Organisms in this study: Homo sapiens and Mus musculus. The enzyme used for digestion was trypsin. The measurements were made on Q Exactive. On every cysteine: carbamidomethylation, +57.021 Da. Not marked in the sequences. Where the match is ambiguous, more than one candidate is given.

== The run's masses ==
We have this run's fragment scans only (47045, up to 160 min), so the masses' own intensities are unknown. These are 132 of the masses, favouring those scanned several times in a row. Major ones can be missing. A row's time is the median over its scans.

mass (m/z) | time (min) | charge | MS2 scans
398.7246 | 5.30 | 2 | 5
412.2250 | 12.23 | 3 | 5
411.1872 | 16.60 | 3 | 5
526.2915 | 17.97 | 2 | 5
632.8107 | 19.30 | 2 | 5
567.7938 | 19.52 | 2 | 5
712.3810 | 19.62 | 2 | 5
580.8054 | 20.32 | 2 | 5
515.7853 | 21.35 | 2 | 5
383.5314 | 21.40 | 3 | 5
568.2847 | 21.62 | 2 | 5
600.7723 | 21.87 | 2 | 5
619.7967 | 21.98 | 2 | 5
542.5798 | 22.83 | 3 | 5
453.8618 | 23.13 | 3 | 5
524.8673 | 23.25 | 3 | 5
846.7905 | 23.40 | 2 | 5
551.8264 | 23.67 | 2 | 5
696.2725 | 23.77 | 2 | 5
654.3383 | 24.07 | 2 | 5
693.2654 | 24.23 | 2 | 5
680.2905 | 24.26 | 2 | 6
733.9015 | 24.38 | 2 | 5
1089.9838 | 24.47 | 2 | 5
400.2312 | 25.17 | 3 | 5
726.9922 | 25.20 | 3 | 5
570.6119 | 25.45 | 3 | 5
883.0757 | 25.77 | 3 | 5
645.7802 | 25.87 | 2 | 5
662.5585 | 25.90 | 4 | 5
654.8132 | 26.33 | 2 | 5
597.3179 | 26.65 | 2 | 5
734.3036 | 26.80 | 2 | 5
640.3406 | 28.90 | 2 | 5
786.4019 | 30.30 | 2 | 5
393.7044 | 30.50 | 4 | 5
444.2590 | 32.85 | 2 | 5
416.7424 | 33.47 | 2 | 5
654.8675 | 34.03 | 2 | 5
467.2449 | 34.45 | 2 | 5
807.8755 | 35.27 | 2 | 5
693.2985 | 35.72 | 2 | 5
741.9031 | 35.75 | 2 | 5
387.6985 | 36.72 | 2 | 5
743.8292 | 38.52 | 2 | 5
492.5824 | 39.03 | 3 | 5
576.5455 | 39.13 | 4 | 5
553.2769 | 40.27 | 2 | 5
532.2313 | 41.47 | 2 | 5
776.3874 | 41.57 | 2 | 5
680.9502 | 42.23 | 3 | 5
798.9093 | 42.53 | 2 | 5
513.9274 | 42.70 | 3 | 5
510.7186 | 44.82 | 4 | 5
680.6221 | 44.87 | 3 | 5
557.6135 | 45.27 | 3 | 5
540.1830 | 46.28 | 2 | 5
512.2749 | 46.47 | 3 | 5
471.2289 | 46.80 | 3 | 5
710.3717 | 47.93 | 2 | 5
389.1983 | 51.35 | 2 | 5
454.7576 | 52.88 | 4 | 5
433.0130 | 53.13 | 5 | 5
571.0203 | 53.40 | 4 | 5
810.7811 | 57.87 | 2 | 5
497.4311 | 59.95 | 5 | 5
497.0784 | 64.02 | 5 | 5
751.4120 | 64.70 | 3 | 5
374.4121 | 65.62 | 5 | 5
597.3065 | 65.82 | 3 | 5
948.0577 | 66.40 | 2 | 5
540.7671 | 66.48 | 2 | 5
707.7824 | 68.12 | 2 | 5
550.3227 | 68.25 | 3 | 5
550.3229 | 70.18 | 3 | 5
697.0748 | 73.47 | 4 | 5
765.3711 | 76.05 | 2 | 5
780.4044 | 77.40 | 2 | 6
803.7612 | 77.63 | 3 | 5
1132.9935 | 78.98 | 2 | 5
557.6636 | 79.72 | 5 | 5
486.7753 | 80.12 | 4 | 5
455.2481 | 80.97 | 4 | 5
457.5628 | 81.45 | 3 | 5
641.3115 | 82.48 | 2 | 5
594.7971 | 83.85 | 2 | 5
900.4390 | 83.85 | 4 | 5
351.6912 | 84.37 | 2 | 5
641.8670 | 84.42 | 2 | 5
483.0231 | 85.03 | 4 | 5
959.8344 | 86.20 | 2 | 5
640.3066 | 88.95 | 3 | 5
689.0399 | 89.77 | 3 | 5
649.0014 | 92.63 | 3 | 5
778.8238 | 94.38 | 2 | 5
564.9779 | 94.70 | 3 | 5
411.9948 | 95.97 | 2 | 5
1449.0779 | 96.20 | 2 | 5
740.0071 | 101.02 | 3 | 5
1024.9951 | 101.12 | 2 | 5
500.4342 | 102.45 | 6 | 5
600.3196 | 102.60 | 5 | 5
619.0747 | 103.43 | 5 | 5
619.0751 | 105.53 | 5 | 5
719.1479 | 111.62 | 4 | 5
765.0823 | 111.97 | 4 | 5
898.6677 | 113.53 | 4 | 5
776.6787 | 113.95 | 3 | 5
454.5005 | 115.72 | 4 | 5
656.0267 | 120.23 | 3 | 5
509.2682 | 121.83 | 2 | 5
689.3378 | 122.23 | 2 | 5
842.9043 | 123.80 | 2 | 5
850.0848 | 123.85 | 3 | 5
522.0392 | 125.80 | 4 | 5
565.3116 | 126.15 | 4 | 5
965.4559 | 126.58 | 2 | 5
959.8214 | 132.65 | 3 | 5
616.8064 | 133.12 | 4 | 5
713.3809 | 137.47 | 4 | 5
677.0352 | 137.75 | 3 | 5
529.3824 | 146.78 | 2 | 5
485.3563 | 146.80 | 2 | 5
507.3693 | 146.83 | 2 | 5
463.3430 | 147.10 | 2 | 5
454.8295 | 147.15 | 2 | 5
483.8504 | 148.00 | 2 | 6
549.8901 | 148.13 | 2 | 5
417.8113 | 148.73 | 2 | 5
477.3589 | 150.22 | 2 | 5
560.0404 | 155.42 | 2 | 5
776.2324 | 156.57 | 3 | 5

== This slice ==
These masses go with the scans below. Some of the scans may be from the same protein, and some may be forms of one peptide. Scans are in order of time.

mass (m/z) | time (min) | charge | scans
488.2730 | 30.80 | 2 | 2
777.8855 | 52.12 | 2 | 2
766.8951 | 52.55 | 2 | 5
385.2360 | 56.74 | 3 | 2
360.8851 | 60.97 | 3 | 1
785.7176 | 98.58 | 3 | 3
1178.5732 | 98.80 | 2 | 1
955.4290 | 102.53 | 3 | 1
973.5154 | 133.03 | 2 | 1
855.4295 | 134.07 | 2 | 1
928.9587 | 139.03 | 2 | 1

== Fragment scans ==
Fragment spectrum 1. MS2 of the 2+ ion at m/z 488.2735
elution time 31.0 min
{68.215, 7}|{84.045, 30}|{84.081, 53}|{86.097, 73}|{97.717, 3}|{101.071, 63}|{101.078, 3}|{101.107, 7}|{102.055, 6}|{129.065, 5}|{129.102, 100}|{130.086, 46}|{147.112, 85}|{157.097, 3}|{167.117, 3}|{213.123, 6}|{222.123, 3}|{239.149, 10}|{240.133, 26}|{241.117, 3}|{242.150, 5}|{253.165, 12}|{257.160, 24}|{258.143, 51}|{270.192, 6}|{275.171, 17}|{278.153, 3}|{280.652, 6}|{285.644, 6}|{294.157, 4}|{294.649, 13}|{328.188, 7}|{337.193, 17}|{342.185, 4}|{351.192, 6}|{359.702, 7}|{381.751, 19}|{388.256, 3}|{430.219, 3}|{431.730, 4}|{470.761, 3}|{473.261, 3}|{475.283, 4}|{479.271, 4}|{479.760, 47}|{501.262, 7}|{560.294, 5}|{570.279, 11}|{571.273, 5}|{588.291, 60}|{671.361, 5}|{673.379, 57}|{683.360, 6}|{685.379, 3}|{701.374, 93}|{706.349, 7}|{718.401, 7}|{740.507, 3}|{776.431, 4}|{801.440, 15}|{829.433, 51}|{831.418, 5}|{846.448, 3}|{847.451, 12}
Peaks accounted for:
y1 +K: 147.112
y2 +Q: 275.171
y3 +I: 388.256
y4 +S: 475.283
y6 +CA: 706.349
y7(2+) +R: 431.730
b2 +LR: 270.192
b3 +C: 430.219
b4 +A: 501.262
b5 +S: 588.291
b5(2+): 294.649
b6 +I: 701.374
b6(2+): 351.192
b7 +Q: 829.433
y1-H2O: 129.102
y1-NH3: 130.086
y2-H2O: 257.160
y2-NH3: 258.143
b2-NH3: 253.165
b5-H2O: 570.279
b5-H2O(2+): 285.644
b6-H2O: 683.360
b6-H2O(2+): 342.185
a4: 473.261
a5: 560.294
a6: 673.379
a7: 801.440
parent-H2O(2+): 479.271
parent-NH3(2+): 479.760
internal IQ: 242.150
immonium Q-NH3: 84.045
immonium K-NH3: 84.081
immonium L/I: 86.097
immonium Q: 101.071
immonium K: 101.107
Likeliest peptide: LRCASIQK (almost certain, 99%)
Protein: Albumin (ALB, P02769, Bos taurus), a common contaminant

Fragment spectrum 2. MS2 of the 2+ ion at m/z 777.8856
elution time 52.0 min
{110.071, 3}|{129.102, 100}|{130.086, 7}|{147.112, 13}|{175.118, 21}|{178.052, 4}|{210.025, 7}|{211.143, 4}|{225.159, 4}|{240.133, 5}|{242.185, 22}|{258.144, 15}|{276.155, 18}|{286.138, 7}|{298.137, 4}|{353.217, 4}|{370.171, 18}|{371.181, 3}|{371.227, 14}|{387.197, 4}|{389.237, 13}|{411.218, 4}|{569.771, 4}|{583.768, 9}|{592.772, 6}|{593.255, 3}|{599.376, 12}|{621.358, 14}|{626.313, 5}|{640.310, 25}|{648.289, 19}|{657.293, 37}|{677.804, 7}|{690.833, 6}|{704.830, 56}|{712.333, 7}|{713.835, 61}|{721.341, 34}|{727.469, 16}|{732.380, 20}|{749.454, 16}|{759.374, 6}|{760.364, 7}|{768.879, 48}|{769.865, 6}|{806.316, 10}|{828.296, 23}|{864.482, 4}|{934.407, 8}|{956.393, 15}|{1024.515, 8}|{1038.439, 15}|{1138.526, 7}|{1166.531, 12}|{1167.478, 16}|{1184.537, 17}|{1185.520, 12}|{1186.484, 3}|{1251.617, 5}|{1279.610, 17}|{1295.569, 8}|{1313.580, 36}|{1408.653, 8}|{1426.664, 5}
Peaks accounted for: none made
Likeliest peptide: no confident match

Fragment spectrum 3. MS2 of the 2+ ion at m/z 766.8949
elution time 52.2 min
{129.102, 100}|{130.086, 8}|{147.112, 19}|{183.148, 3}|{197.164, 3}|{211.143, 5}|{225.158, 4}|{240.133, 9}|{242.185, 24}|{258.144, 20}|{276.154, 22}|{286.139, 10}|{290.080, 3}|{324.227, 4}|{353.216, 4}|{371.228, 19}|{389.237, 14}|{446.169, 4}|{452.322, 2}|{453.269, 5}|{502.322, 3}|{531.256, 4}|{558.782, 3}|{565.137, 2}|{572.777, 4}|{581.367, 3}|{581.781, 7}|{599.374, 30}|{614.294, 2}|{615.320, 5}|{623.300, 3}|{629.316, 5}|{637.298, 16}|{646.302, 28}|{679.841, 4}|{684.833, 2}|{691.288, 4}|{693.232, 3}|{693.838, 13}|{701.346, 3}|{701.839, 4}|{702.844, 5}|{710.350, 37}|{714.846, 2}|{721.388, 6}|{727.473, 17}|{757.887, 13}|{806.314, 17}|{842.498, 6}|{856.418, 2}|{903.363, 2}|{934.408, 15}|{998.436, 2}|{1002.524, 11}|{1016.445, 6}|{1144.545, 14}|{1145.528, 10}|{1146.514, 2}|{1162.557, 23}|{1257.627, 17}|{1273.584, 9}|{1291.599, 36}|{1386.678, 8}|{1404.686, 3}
Peaks accounted for:
y1 +K: 147.112
y2 +E: 276.154
y3 +L: 389.237
y4 +L: 502.322
y5 +P: 599.374
y6 +K: 727.473
y7 +D: 842.498
y8 +C: 1002.524
y9 +C: 1162.557
y9(2+): 581.781
y10 +E: 1291.599
y10(2+): 646.302
y11(2+) +K: 710.350
b2 +LK: 242.185
b3 +E: 371.228
b4 +C: 531.256
b5 +C: 691.288
b6 +D: 806.314
b7 +K: 934.408
b9 +PL: 1144.545
b9(2+): 572.777
b10 +L: 1257.627
b10(2+): 629.316
b11 +E: 1386.678
b11(2+): 693.838
y1-H2O: 129.102
y1-NH3: 130.086
y2-H2O: 258.144
y5-H2O: 581.367
y9-NH3: 1145.528
y10-H2O: 1273.584
y10-H2O(2+): 637.298
y11-H2O(2+): 701.346
y11-NH3(2+): 701.839
b2-NH3: 225.158
b3-H2O: 353.216
b11-H2O(2+): 684.833
parent-H2O(2+): 757.887
internal PL-CO: 183.148
internal PL: 211.143
internal EC: 290.080
internal PLL: 324.227
internal KPLL: 452.322
internal PLLE: 453.269
internal ECCD: 565.137
Likeliest peptide: LKECCDKPLLEK (almost certain, 99%)
Protein: Albumin (ALB, P02769, Bos taurus), a common contaminant

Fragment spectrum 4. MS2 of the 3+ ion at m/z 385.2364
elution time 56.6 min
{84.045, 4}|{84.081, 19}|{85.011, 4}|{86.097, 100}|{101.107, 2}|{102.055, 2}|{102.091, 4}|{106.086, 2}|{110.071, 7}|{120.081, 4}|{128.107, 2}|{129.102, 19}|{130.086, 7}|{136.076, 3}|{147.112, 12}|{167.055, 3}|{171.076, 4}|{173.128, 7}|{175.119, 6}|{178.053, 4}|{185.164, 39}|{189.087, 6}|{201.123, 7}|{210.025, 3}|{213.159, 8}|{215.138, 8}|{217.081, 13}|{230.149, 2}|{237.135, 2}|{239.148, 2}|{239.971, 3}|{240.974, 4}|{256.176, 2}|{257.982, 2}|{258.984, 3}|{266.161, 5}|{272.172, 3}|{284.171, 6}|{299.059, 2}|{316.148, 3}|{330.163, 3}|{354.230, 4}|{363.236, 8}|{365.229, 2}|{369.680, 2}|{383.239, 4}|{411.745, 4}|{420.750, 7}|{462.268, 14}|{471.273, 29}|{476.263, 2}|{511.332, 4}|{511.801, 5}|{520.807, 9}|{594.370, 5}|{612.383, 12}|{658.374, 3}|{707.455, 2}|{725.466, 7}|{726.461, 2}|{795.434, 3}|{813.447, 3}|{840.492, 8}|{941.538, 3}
Peaks accounted for:
y1 +K: 147.112
y2 +H: 284.171
y3 +V: 383.239
y4 +K: 511.332
y5 +T: 612.383
y6 +L: 725.466
y6(2+): 363.236
y7 +D: 840.492
y7(2+): 420.750
y8 +T: 941.538
y8(2+): 471.273
y9(2+) +V: 520.807
b2 +LV: 213.159
y1-H2O: 129.102
y1-NH3: 130.086
y2-H2O: 266.161
y3-H2O: 365.229
y5-H2O: 594.370
y6-H2O: 707.455
y6-H2O(2+): 354.230
y7-H2O(2+): 411.745
y8-H2O(2+): 462.268
y9-H2O(2+): 511.801
a2: 185.164
internal VT-CO: 173.128
internal TD-CO: 189.087
internal VT: 201.123
internal LT: 215.138
internal TD: 217.081
internal TK: 230.149
internal VH: 237.135
internal VTD: 316.148
internal TDL: 330.163
immonium K-NH3: 84.081
immonium L/I: 86.097
immonium K: 101.107
immonium H: 110.071
Likeliest peptide: LVTDLTKVHK (almost certain, 99%)
Protein: Albumin (ALB, P02769, Bos taurus), a common contaminant

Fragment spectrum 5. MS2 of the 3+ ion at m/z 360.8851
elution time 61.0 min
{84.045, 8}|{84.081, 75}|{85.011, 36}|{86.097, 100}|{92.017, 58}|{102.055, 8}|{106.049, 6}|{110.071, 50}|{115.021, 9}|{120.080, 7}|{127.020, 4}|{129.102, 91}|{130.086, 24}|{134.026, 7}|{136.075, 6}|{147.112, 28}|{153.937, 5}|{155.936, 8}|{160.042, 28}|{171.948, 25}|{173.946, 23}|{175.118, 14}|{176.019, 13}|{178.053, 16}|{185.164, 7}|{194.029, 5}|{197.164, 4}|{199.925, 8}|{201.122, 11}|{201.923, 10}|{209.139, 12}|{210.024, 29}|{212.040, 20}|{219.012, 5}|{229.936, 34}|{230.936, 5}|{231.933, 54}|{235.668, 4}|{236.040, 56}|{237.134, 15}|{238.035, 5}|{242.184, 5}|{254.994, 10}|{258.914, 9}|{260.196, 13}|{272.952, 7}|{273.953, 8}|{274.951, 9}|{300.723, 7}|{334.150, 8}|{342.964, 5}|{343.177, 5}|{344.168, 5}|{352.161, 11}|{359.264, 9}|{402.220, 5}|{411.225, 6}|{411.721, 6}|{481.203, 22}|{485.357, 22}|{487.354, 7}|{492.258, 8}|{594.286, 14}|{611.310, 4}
Peaks accounted for:
y1 +K: 147.112
y2 +L: 260.196
y3 +V: 359.264
y4 +K: 487.354
y5(2+) +L: 300.723
b2 +HV: 237.134
b3 +D: 352.161
b4 +E: 481.203
b5 +L: 594.286
b7(2+) +KV: 411.225
y1-H2O: 129.102
y1-NH3: 130.086
y2-H2O: 242.184
y4-NH3(2+): 235.668
b3-H2O: 334.150
b7-H2O(2+): 402.220
a2: 209.139
immonium E-H2O: 84.045
immonium K-NH3: 84.081
immonium L/I: 86.097
immonium E: 102.055
immonium H: 110.071
Likeliest peptide: HVDELKVLK (almost certain, 99%)
Protein: Transcription initiation factor TFIID subunit 2 (TAF2, Q6P1X5)

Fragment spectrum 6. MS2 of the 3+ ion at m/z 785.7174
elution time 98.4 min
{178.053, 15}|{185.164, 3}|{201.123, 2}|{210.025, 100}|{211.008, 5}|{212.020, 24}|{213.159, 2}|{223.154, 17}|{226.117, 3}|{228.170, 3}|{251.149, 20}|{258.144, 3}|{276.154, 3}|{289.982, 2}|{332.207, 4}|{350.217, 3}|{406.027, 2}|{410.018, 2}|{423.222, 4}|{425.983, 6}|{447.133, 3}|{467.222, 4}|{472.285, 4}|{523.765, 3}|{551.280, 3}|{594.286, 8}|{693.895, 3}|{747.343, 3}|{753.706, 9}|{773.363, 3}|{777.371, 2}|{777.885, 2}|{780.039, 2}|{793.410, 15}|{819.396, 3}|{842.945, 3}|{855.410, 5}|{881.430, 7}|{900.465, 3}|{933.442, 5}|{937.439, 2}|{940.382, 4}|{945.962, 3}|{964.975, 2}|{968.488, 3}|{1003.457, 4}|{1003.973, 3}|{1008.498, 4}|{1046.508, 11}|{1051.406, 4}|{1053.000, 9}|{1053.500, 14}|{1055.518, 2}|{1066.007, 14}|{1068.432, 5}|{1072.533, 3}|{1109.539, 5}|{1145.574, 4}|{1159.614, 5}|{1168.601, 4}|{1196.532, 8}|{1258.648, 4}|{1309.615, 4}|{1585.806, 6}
Peaks accounted for:
y2 +EK: 276.154
y3 +F: 423.222
y4 +Q: 551.280
y7 +NCD: 940.382
y8 +Q: 1068.432
y9 +K: 1196.532
y10 +I: 1309.615
y14(2+): 881.430
y16(2+) +DE: 1003.457
y17(2+) +V: 1053.000
y18(2+) +L: 1109.539
b2 +HL: 251.149
b3 +V: 350.217
b5 +DE: 594.286
b7 +PQ: 819.396
b8 +N: 933.442
b8(2+): 467.222
b9(2+) +L: 523.765
b10 +I: 1159.614
y2-H2O: 258.144
y8-NH3: 1051.406
y15-NH3(2+): 937.439
b3-H2O: 332.207
a2: 223.154
parent-NH3(3+): 780.039
y17(2+)+i: 1053.500
Likeliest peptide: HLVDEPQNLIKQNCDQFEK (almost certain, 99%)
Protein: Albumin (ALB, P02769, Bos taurus), a common contaminant

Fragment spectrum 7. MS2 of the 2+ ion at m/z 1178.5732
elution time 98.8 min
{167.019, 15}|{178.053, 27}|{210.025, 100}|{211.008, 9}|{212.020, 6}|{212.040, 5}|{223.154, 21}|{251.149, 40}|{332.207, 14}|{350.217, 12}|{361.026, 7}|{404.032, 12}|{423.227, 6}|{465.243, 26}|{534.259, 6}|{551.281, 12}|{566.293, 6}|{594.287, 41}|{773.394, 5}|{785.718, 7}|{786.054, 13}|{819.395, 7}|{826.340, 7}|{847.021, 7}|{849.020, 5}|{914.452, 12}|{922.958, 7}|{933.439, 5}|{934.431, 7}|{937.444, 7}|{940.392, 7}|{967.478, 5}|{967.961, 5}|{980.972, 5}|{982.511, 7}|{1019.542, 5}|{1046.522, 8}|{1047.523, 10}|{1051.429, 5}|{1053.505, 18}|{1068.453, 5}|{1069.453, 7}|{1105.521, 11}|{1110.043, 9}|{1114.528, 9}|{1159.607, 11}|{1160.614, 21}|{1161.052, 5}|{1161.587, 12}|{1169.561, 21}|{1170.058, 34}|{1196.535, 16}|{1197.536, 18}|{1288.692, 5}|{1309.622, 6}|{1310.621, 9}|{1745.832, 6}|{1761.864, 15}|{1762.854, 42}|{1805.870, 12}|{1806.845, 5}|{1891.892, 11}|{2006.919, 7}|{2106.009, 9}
Relative to scan 6, this peptide measures about 1.00 Da heavier. The peaks in common include that scan's b5, b7, y3, y4, y7, y8, y9 and y10. Moved by the same mass, divided by the ion's charge: scan 6's b8 to 934.431, b10 to 1160.614, y17(2+) to 1053.505, y18(2+) to 1110.043.
Peaks accounted for:
y3 +FEK: 423.227
y4 +Q: 551.281
y6 +CD: 826.340
y7 +N: 940.392
y8 +Q: 1068.453
y9 +K: 1196.535
y10 +I: 1309.622
y14: 1762.854
y15 +E: 1891.892
y16 +D: 2006.919
y17 +V: 2106.009
y17(2+): 1053.505
y18(2+) +L: 1110.043
b2 +HL: 251.149
b3 +V: 350.217
b4 +D: 465.243
b5 +E: 594.287
b7 +PQ: 819.395
b8 +N(deam): 934.431
b9 +L: 1047.523
b10 +I: 1160.614
b11 +K: 1288.692
b15: 1805.870
b18(2+) +QFE: 1105.521
y4-NH3: 534.259
y8-NH3: 1051.429
y14-NH3: 1745.832
y15-H2O(2+): 937.444
b3-H2O: 332.207
a2: 223.154
a5: 566.293
parent-H2O(2+): 1169.561
parent-NH3(2+): 1170.058
y8+i: 1069.453
y9+i: 1197.536
y10+i: 1310.621
Likeliest peptide: HLVDEPQN(deam)LIKQNCDQFEK (more likely than not, 80%); alternatively HLVDEPQ(deam)NLIKQNCDQFEK (less likely, 5%); alternatively none of these (less likely, 15%)
Positional isomers that this scan does not fully resolve.
Protein: Albumin (ALB, P02769, Bos taurus), a common contaminant

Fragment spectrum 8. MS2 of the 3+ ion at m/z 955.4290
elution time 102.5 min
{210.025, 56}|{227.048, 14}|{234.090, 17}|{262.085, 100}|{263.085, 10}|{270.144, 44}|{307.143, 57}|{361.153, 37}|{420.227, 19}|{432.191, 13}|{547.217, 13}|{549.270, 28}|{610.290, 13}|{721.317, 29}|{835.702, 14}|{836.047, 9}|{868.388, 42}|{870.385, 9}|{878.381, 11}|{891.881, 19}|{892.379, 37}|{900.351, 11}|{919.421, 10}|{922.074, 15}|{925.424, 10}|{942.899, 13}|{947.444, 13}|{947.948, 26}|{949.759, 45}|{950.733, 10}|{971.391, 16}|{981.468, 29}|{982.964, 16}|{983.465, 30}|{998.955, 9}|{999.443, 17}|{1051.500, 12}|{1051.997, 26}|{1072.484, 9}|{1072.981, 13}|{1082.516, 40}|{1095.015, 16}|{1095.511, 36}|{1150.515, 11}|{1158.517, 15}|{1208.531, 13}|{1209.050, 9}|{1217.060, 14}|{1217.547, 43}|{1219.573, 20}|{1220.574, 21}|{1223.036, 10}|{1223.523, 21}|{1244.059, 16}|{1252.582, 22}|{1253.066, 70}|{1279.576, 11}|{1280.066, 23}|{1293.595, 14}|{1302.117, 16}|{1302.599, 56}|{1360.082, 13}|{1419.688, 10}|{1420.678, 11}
Peaks accounted for:
y2 +CK: 307.143
y3 +L: 420.227
y4 +E: 549.270
y6 +GD: 721.317
y7 +F: 868.388
y8 +L: 981.468
y9 +T: 1082.516
y10 +H: 1219.573
y10(2+): 610.290
y12 +SL: 1419.688
y16(2+): 947.444
y17(2+) +A: 982.964
y18(2+) +H: 1051.500
y19(2+) +S: 1095.015
y21(2+) +DE: 1217.060
y22(2+) +A: 1252.582
y23(2+) +V: 1302.117
b2 +TC: 262.085
b3 +V: 361.153
b4 +A: 432.191
b5 +D: 547.217
b8 +ESH: 900.351
b9 +A: 971.391
b16(2+): 891.881
b18(2+) +TL: 998.955
b19(2+) +F: 1072.484
b21(2+) +GD: 1158.517
b22(2+) +E: 1223.036
b23(2+) +L: 1279.576
y20-H2O(2+): 1150.515
y21-NH3(2+): 1208.531
y22-NH3(2+): 1244.059
y23-NH3(2+): 1293.595
a2: 234.090
parent-NH3(3+): 949.759
b16(2+)+i: 892.379
y16(2+)+i: 947.948
y17(2+)+i: 983.465
y18(2+)+i: 1051.997
b19(2+)+i: 1072.981
y19(2+)+i: 1095.511
y10+i: 1220.574
b23(2+)+i: 1280.066
Likeliest peptide: TCVADESHAGCEKSLHTLFGDELCK (almost certain, 99%)
Protein: Albumin (ALB, P02769, Bos taurus), a common contaminant

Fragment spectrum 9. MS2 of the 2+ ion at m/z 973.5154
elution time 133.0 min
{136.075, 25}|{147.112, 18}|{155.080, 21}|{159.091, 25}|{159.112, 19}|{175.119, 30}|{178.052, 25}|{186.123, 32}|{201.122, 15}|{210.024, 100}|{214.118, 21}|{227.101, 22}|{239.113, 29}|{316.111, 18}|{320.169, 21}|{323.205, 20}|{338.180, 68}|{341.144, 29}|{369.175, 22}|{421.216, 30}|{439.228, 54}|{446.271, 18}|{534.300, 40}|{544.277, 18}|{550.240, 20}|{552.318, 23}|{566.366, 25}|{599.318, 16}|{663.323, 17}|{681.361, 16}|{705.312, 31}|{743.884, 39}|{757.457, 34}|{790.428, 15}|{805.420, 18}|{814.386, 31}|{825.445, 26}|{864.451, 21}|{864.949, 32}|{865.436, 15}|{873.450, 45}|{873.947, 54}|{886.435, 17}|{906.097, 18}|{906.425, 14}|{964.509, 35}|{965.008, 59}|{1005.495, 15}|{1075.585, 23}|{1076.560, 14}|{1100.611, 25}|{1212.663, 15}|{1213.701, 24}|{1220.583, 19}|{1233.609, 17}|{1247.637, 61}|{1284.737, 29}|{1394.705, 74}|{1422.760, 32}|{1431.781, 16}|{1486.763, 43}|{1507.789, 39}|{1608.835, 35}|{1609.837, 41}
Peaks accounted for:
y1 +R: 175.119
y4 +ASL: 446.271
y9: 1075.585
y11 +GD: 1247.637
y12 +F: 1394.705
y13 +L: 1507.789
y14 +T: 1608.835
y15(2+) +H: 873.450
b2 +SL: 201.122
b3 +H: 338.180
b4 +T: 439.228
y15-H2O(2+): 864.451
b3-H2O: 320.169
b4-H2O: 421.216
b5-H2O: 534.300
parent-H2O(2+): 964.509
y15-H2O(2+)+i: 864.949
y15(2+)+i: 873.947
parent-H2O(2+)+i: 965.008
y14+i: 1609.837
Likeliest peptide: SLHTLFGDELCKVASLR (almost certain, 99%)
Protein: Albumin (ALB, P02769, Bos taurus), a common contaminant

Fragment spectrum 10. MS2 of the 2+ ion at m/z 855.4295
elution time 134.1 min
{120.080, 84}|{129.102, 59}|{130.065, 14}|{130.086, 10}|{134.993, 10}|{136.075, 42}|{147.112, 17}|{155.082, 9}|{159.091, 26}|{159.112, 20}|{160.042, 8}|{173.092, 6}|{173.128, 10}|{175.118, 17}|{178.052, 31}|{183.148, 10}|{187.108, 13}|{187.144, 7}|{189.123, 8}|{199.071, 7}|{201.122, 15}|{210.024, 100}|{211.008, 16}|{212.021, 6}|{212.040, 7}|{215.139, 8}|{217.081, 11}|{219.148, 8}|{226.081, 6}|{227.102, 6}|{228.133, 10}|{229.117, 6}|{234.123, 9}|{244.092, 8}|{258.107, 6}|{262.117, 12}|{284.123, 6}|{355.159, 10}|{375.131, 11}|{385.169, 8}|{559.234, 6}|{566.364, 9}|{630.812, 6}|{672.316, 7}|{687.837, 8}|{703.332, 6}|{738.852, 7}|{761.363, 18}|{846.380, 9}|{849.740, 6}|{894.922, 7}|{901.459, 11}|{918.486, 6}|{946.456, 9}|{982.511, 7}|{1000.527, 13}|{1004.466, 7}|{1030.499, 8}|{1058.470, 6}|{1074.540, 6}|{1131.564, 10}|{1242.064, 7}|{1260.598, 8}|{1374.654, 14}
Peaks accounted for:
y2 +VA: 189.123
b2 +AT: 173.092
b5 +EEQ: 559.234
b6 +L: 672.316
b8 +KT: 901.459
b9 +V: 1000.527
b10 +M: 1131.564
b11 +E: 1260.598
b11(2+): 630.812
b12 +N: 1374.654
b13(2+) +F: 761.363
b2-H2O: 155.082
b3-H2O: 284.123
b9-H2O: 982.511
internal MEN: 375.131
immonium F: 120.080
Likeliest peptide: ATEEQLKTVMENFVA (almost certain, 99%)
Protein: Albumin (ALB, P02769, Bos taurus), a common contaminant

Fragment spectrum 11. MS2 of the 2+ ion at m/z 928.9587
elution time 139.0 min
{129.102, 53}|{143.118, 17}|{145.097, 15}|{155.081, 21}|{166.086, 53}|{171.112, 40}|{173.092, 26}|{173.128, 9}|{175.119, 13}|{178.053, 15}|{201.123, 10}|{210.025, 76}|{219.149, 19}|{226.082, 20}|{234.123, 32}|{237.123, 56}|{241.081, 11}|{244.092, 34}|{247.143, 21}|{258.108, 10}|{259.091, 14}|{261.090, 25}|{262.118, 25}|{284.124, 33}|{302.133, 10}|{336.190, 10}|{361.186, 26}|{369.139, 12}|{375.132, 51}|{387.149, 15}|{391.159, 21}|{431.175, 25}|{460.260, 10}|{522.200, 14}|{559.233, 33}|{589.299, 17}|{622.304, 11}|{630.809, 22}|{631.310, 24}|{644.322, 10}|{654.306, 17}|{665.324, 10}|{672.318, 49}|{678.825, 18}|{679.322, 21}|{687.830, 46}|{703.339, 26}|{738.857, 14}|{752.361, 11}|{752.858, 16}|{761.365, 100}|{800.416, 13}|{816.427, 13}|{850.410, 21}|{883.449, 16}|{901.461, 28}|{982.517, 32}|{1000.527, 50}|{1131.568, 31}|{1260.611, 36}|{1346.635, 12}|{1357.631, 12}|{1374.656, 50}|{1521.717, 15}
Against scan 10, this peptide measures about 147.06 Da heavier. The peaks in common include that scan's b6, b8, b9, b10, b11, b11(2+), b12 and b13(2+). Moved by the same mass: that scan's y2 to 336.190 (y3 here).
Peaks accounted for:
y1 +F: 166.086
y2 +A: 237.123
y3 +V: 336.190
b2 +AT: 173.092
b3 +E: 302.133
b4 +E: 431.175
b5 +Q: 559.233
b6 +L: 672.318
b7 +K: 800.416
b8 +T: 901.461
b9 +V: 1000.527
b10 +M: 1131.568
b11 +E: 1260.611
b11(2+): 630.809
b12 +N: 1374.656
b12(2+): 687.830
b13 +F: 1521.717
b13(2+): 761.365
b2-H2O: 155.081
b3-H2O: 284.124
b6-H2O: 654.306
b8-H2O: 883.449
b9-H2O: 982.517
b12-NH3: 1357.631
b12-H2O(2+): 678.825
b12-NH3(2+): 679.322
b13-H2O(2+): 752.361
b13-NH3(2+): 752.858
a2: 145.097
a6: 644.322
internal VA-CO: 143.118
internal VA: 171.112
internal TV-CO: 173.128
internal TV: 201.123
internal FV-CO: 219.149
internal EN-H2O: 226.082
internal NF-CO: 234.123
internal EE-H2O: 241.081
internal EN: 244.092
internal FV: 247.143
internal EQ: 258.108
internal EE: 259.091
internal ME: 261.090
internal NF: 262.118
internal NFV: 361.186
internal EEQ-H2O: 369.139
internal MEN: 375.132
internal EEQ: 387.149
internal ENF: 391.159
internal KTVM: 460.260
internal MENF: 522.200
b11(2+)+i: 631.310
Likeliest peptide: ATEEQLKTVMENFVAF (almost certain, 99%)
Protein: Albumin (ALB, P02769, Bos taurus), a common contaminant

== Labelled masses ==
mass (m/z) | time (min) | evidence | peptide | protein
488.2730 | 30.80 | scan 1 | LRCASIQK | ALB of Bos taurus, a contaminant
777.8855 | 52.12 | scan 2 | no label | -
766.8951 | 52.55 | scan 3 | LKECCDKPLLEK | ALB of Bos taurus, a contaminant
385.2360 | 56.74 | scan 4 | LVTDLTKVHK | ALB of Bos taurus, a contaminant
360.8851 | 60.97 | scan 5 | HVDELKVLK | TAF2
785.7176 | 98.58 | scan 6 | HLVDEPQNLIKQNCDQFEK | ALB of Bos taurus, a contaminant
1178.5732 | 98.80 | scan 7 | HLVDEPQN(deam)LIKQNCDQFEK (site uncertain) | ALB of Bos taurus, a contaminant
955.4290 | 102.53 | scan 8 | TCVADESHAGCEKSLHTLFGDELCK | ALB of Bos taurus, a contaminant
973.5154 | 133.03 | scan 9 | SLHTLFGDELCKVASLR | ALB of Bos taurus, a contaminant
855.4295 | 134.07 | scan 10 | ATEEQLKTVMENFVA | ALB of Bos taurus, a contaminant
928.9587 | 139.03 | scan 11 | ATEEQLKTVMENFVAF | ALB of Bos taurus, a contaminant

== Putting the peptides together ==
- Scans 1, 3, 4, 6, 7, 8, 9, 10 and 11: 8 peptides of Albumin (ALB, P02769, Bos taurus), a common contaminant. These scans cover residues 76-105, 221-228, 257-266, 298-309, 402-420 and 562-577 of its 607 residues.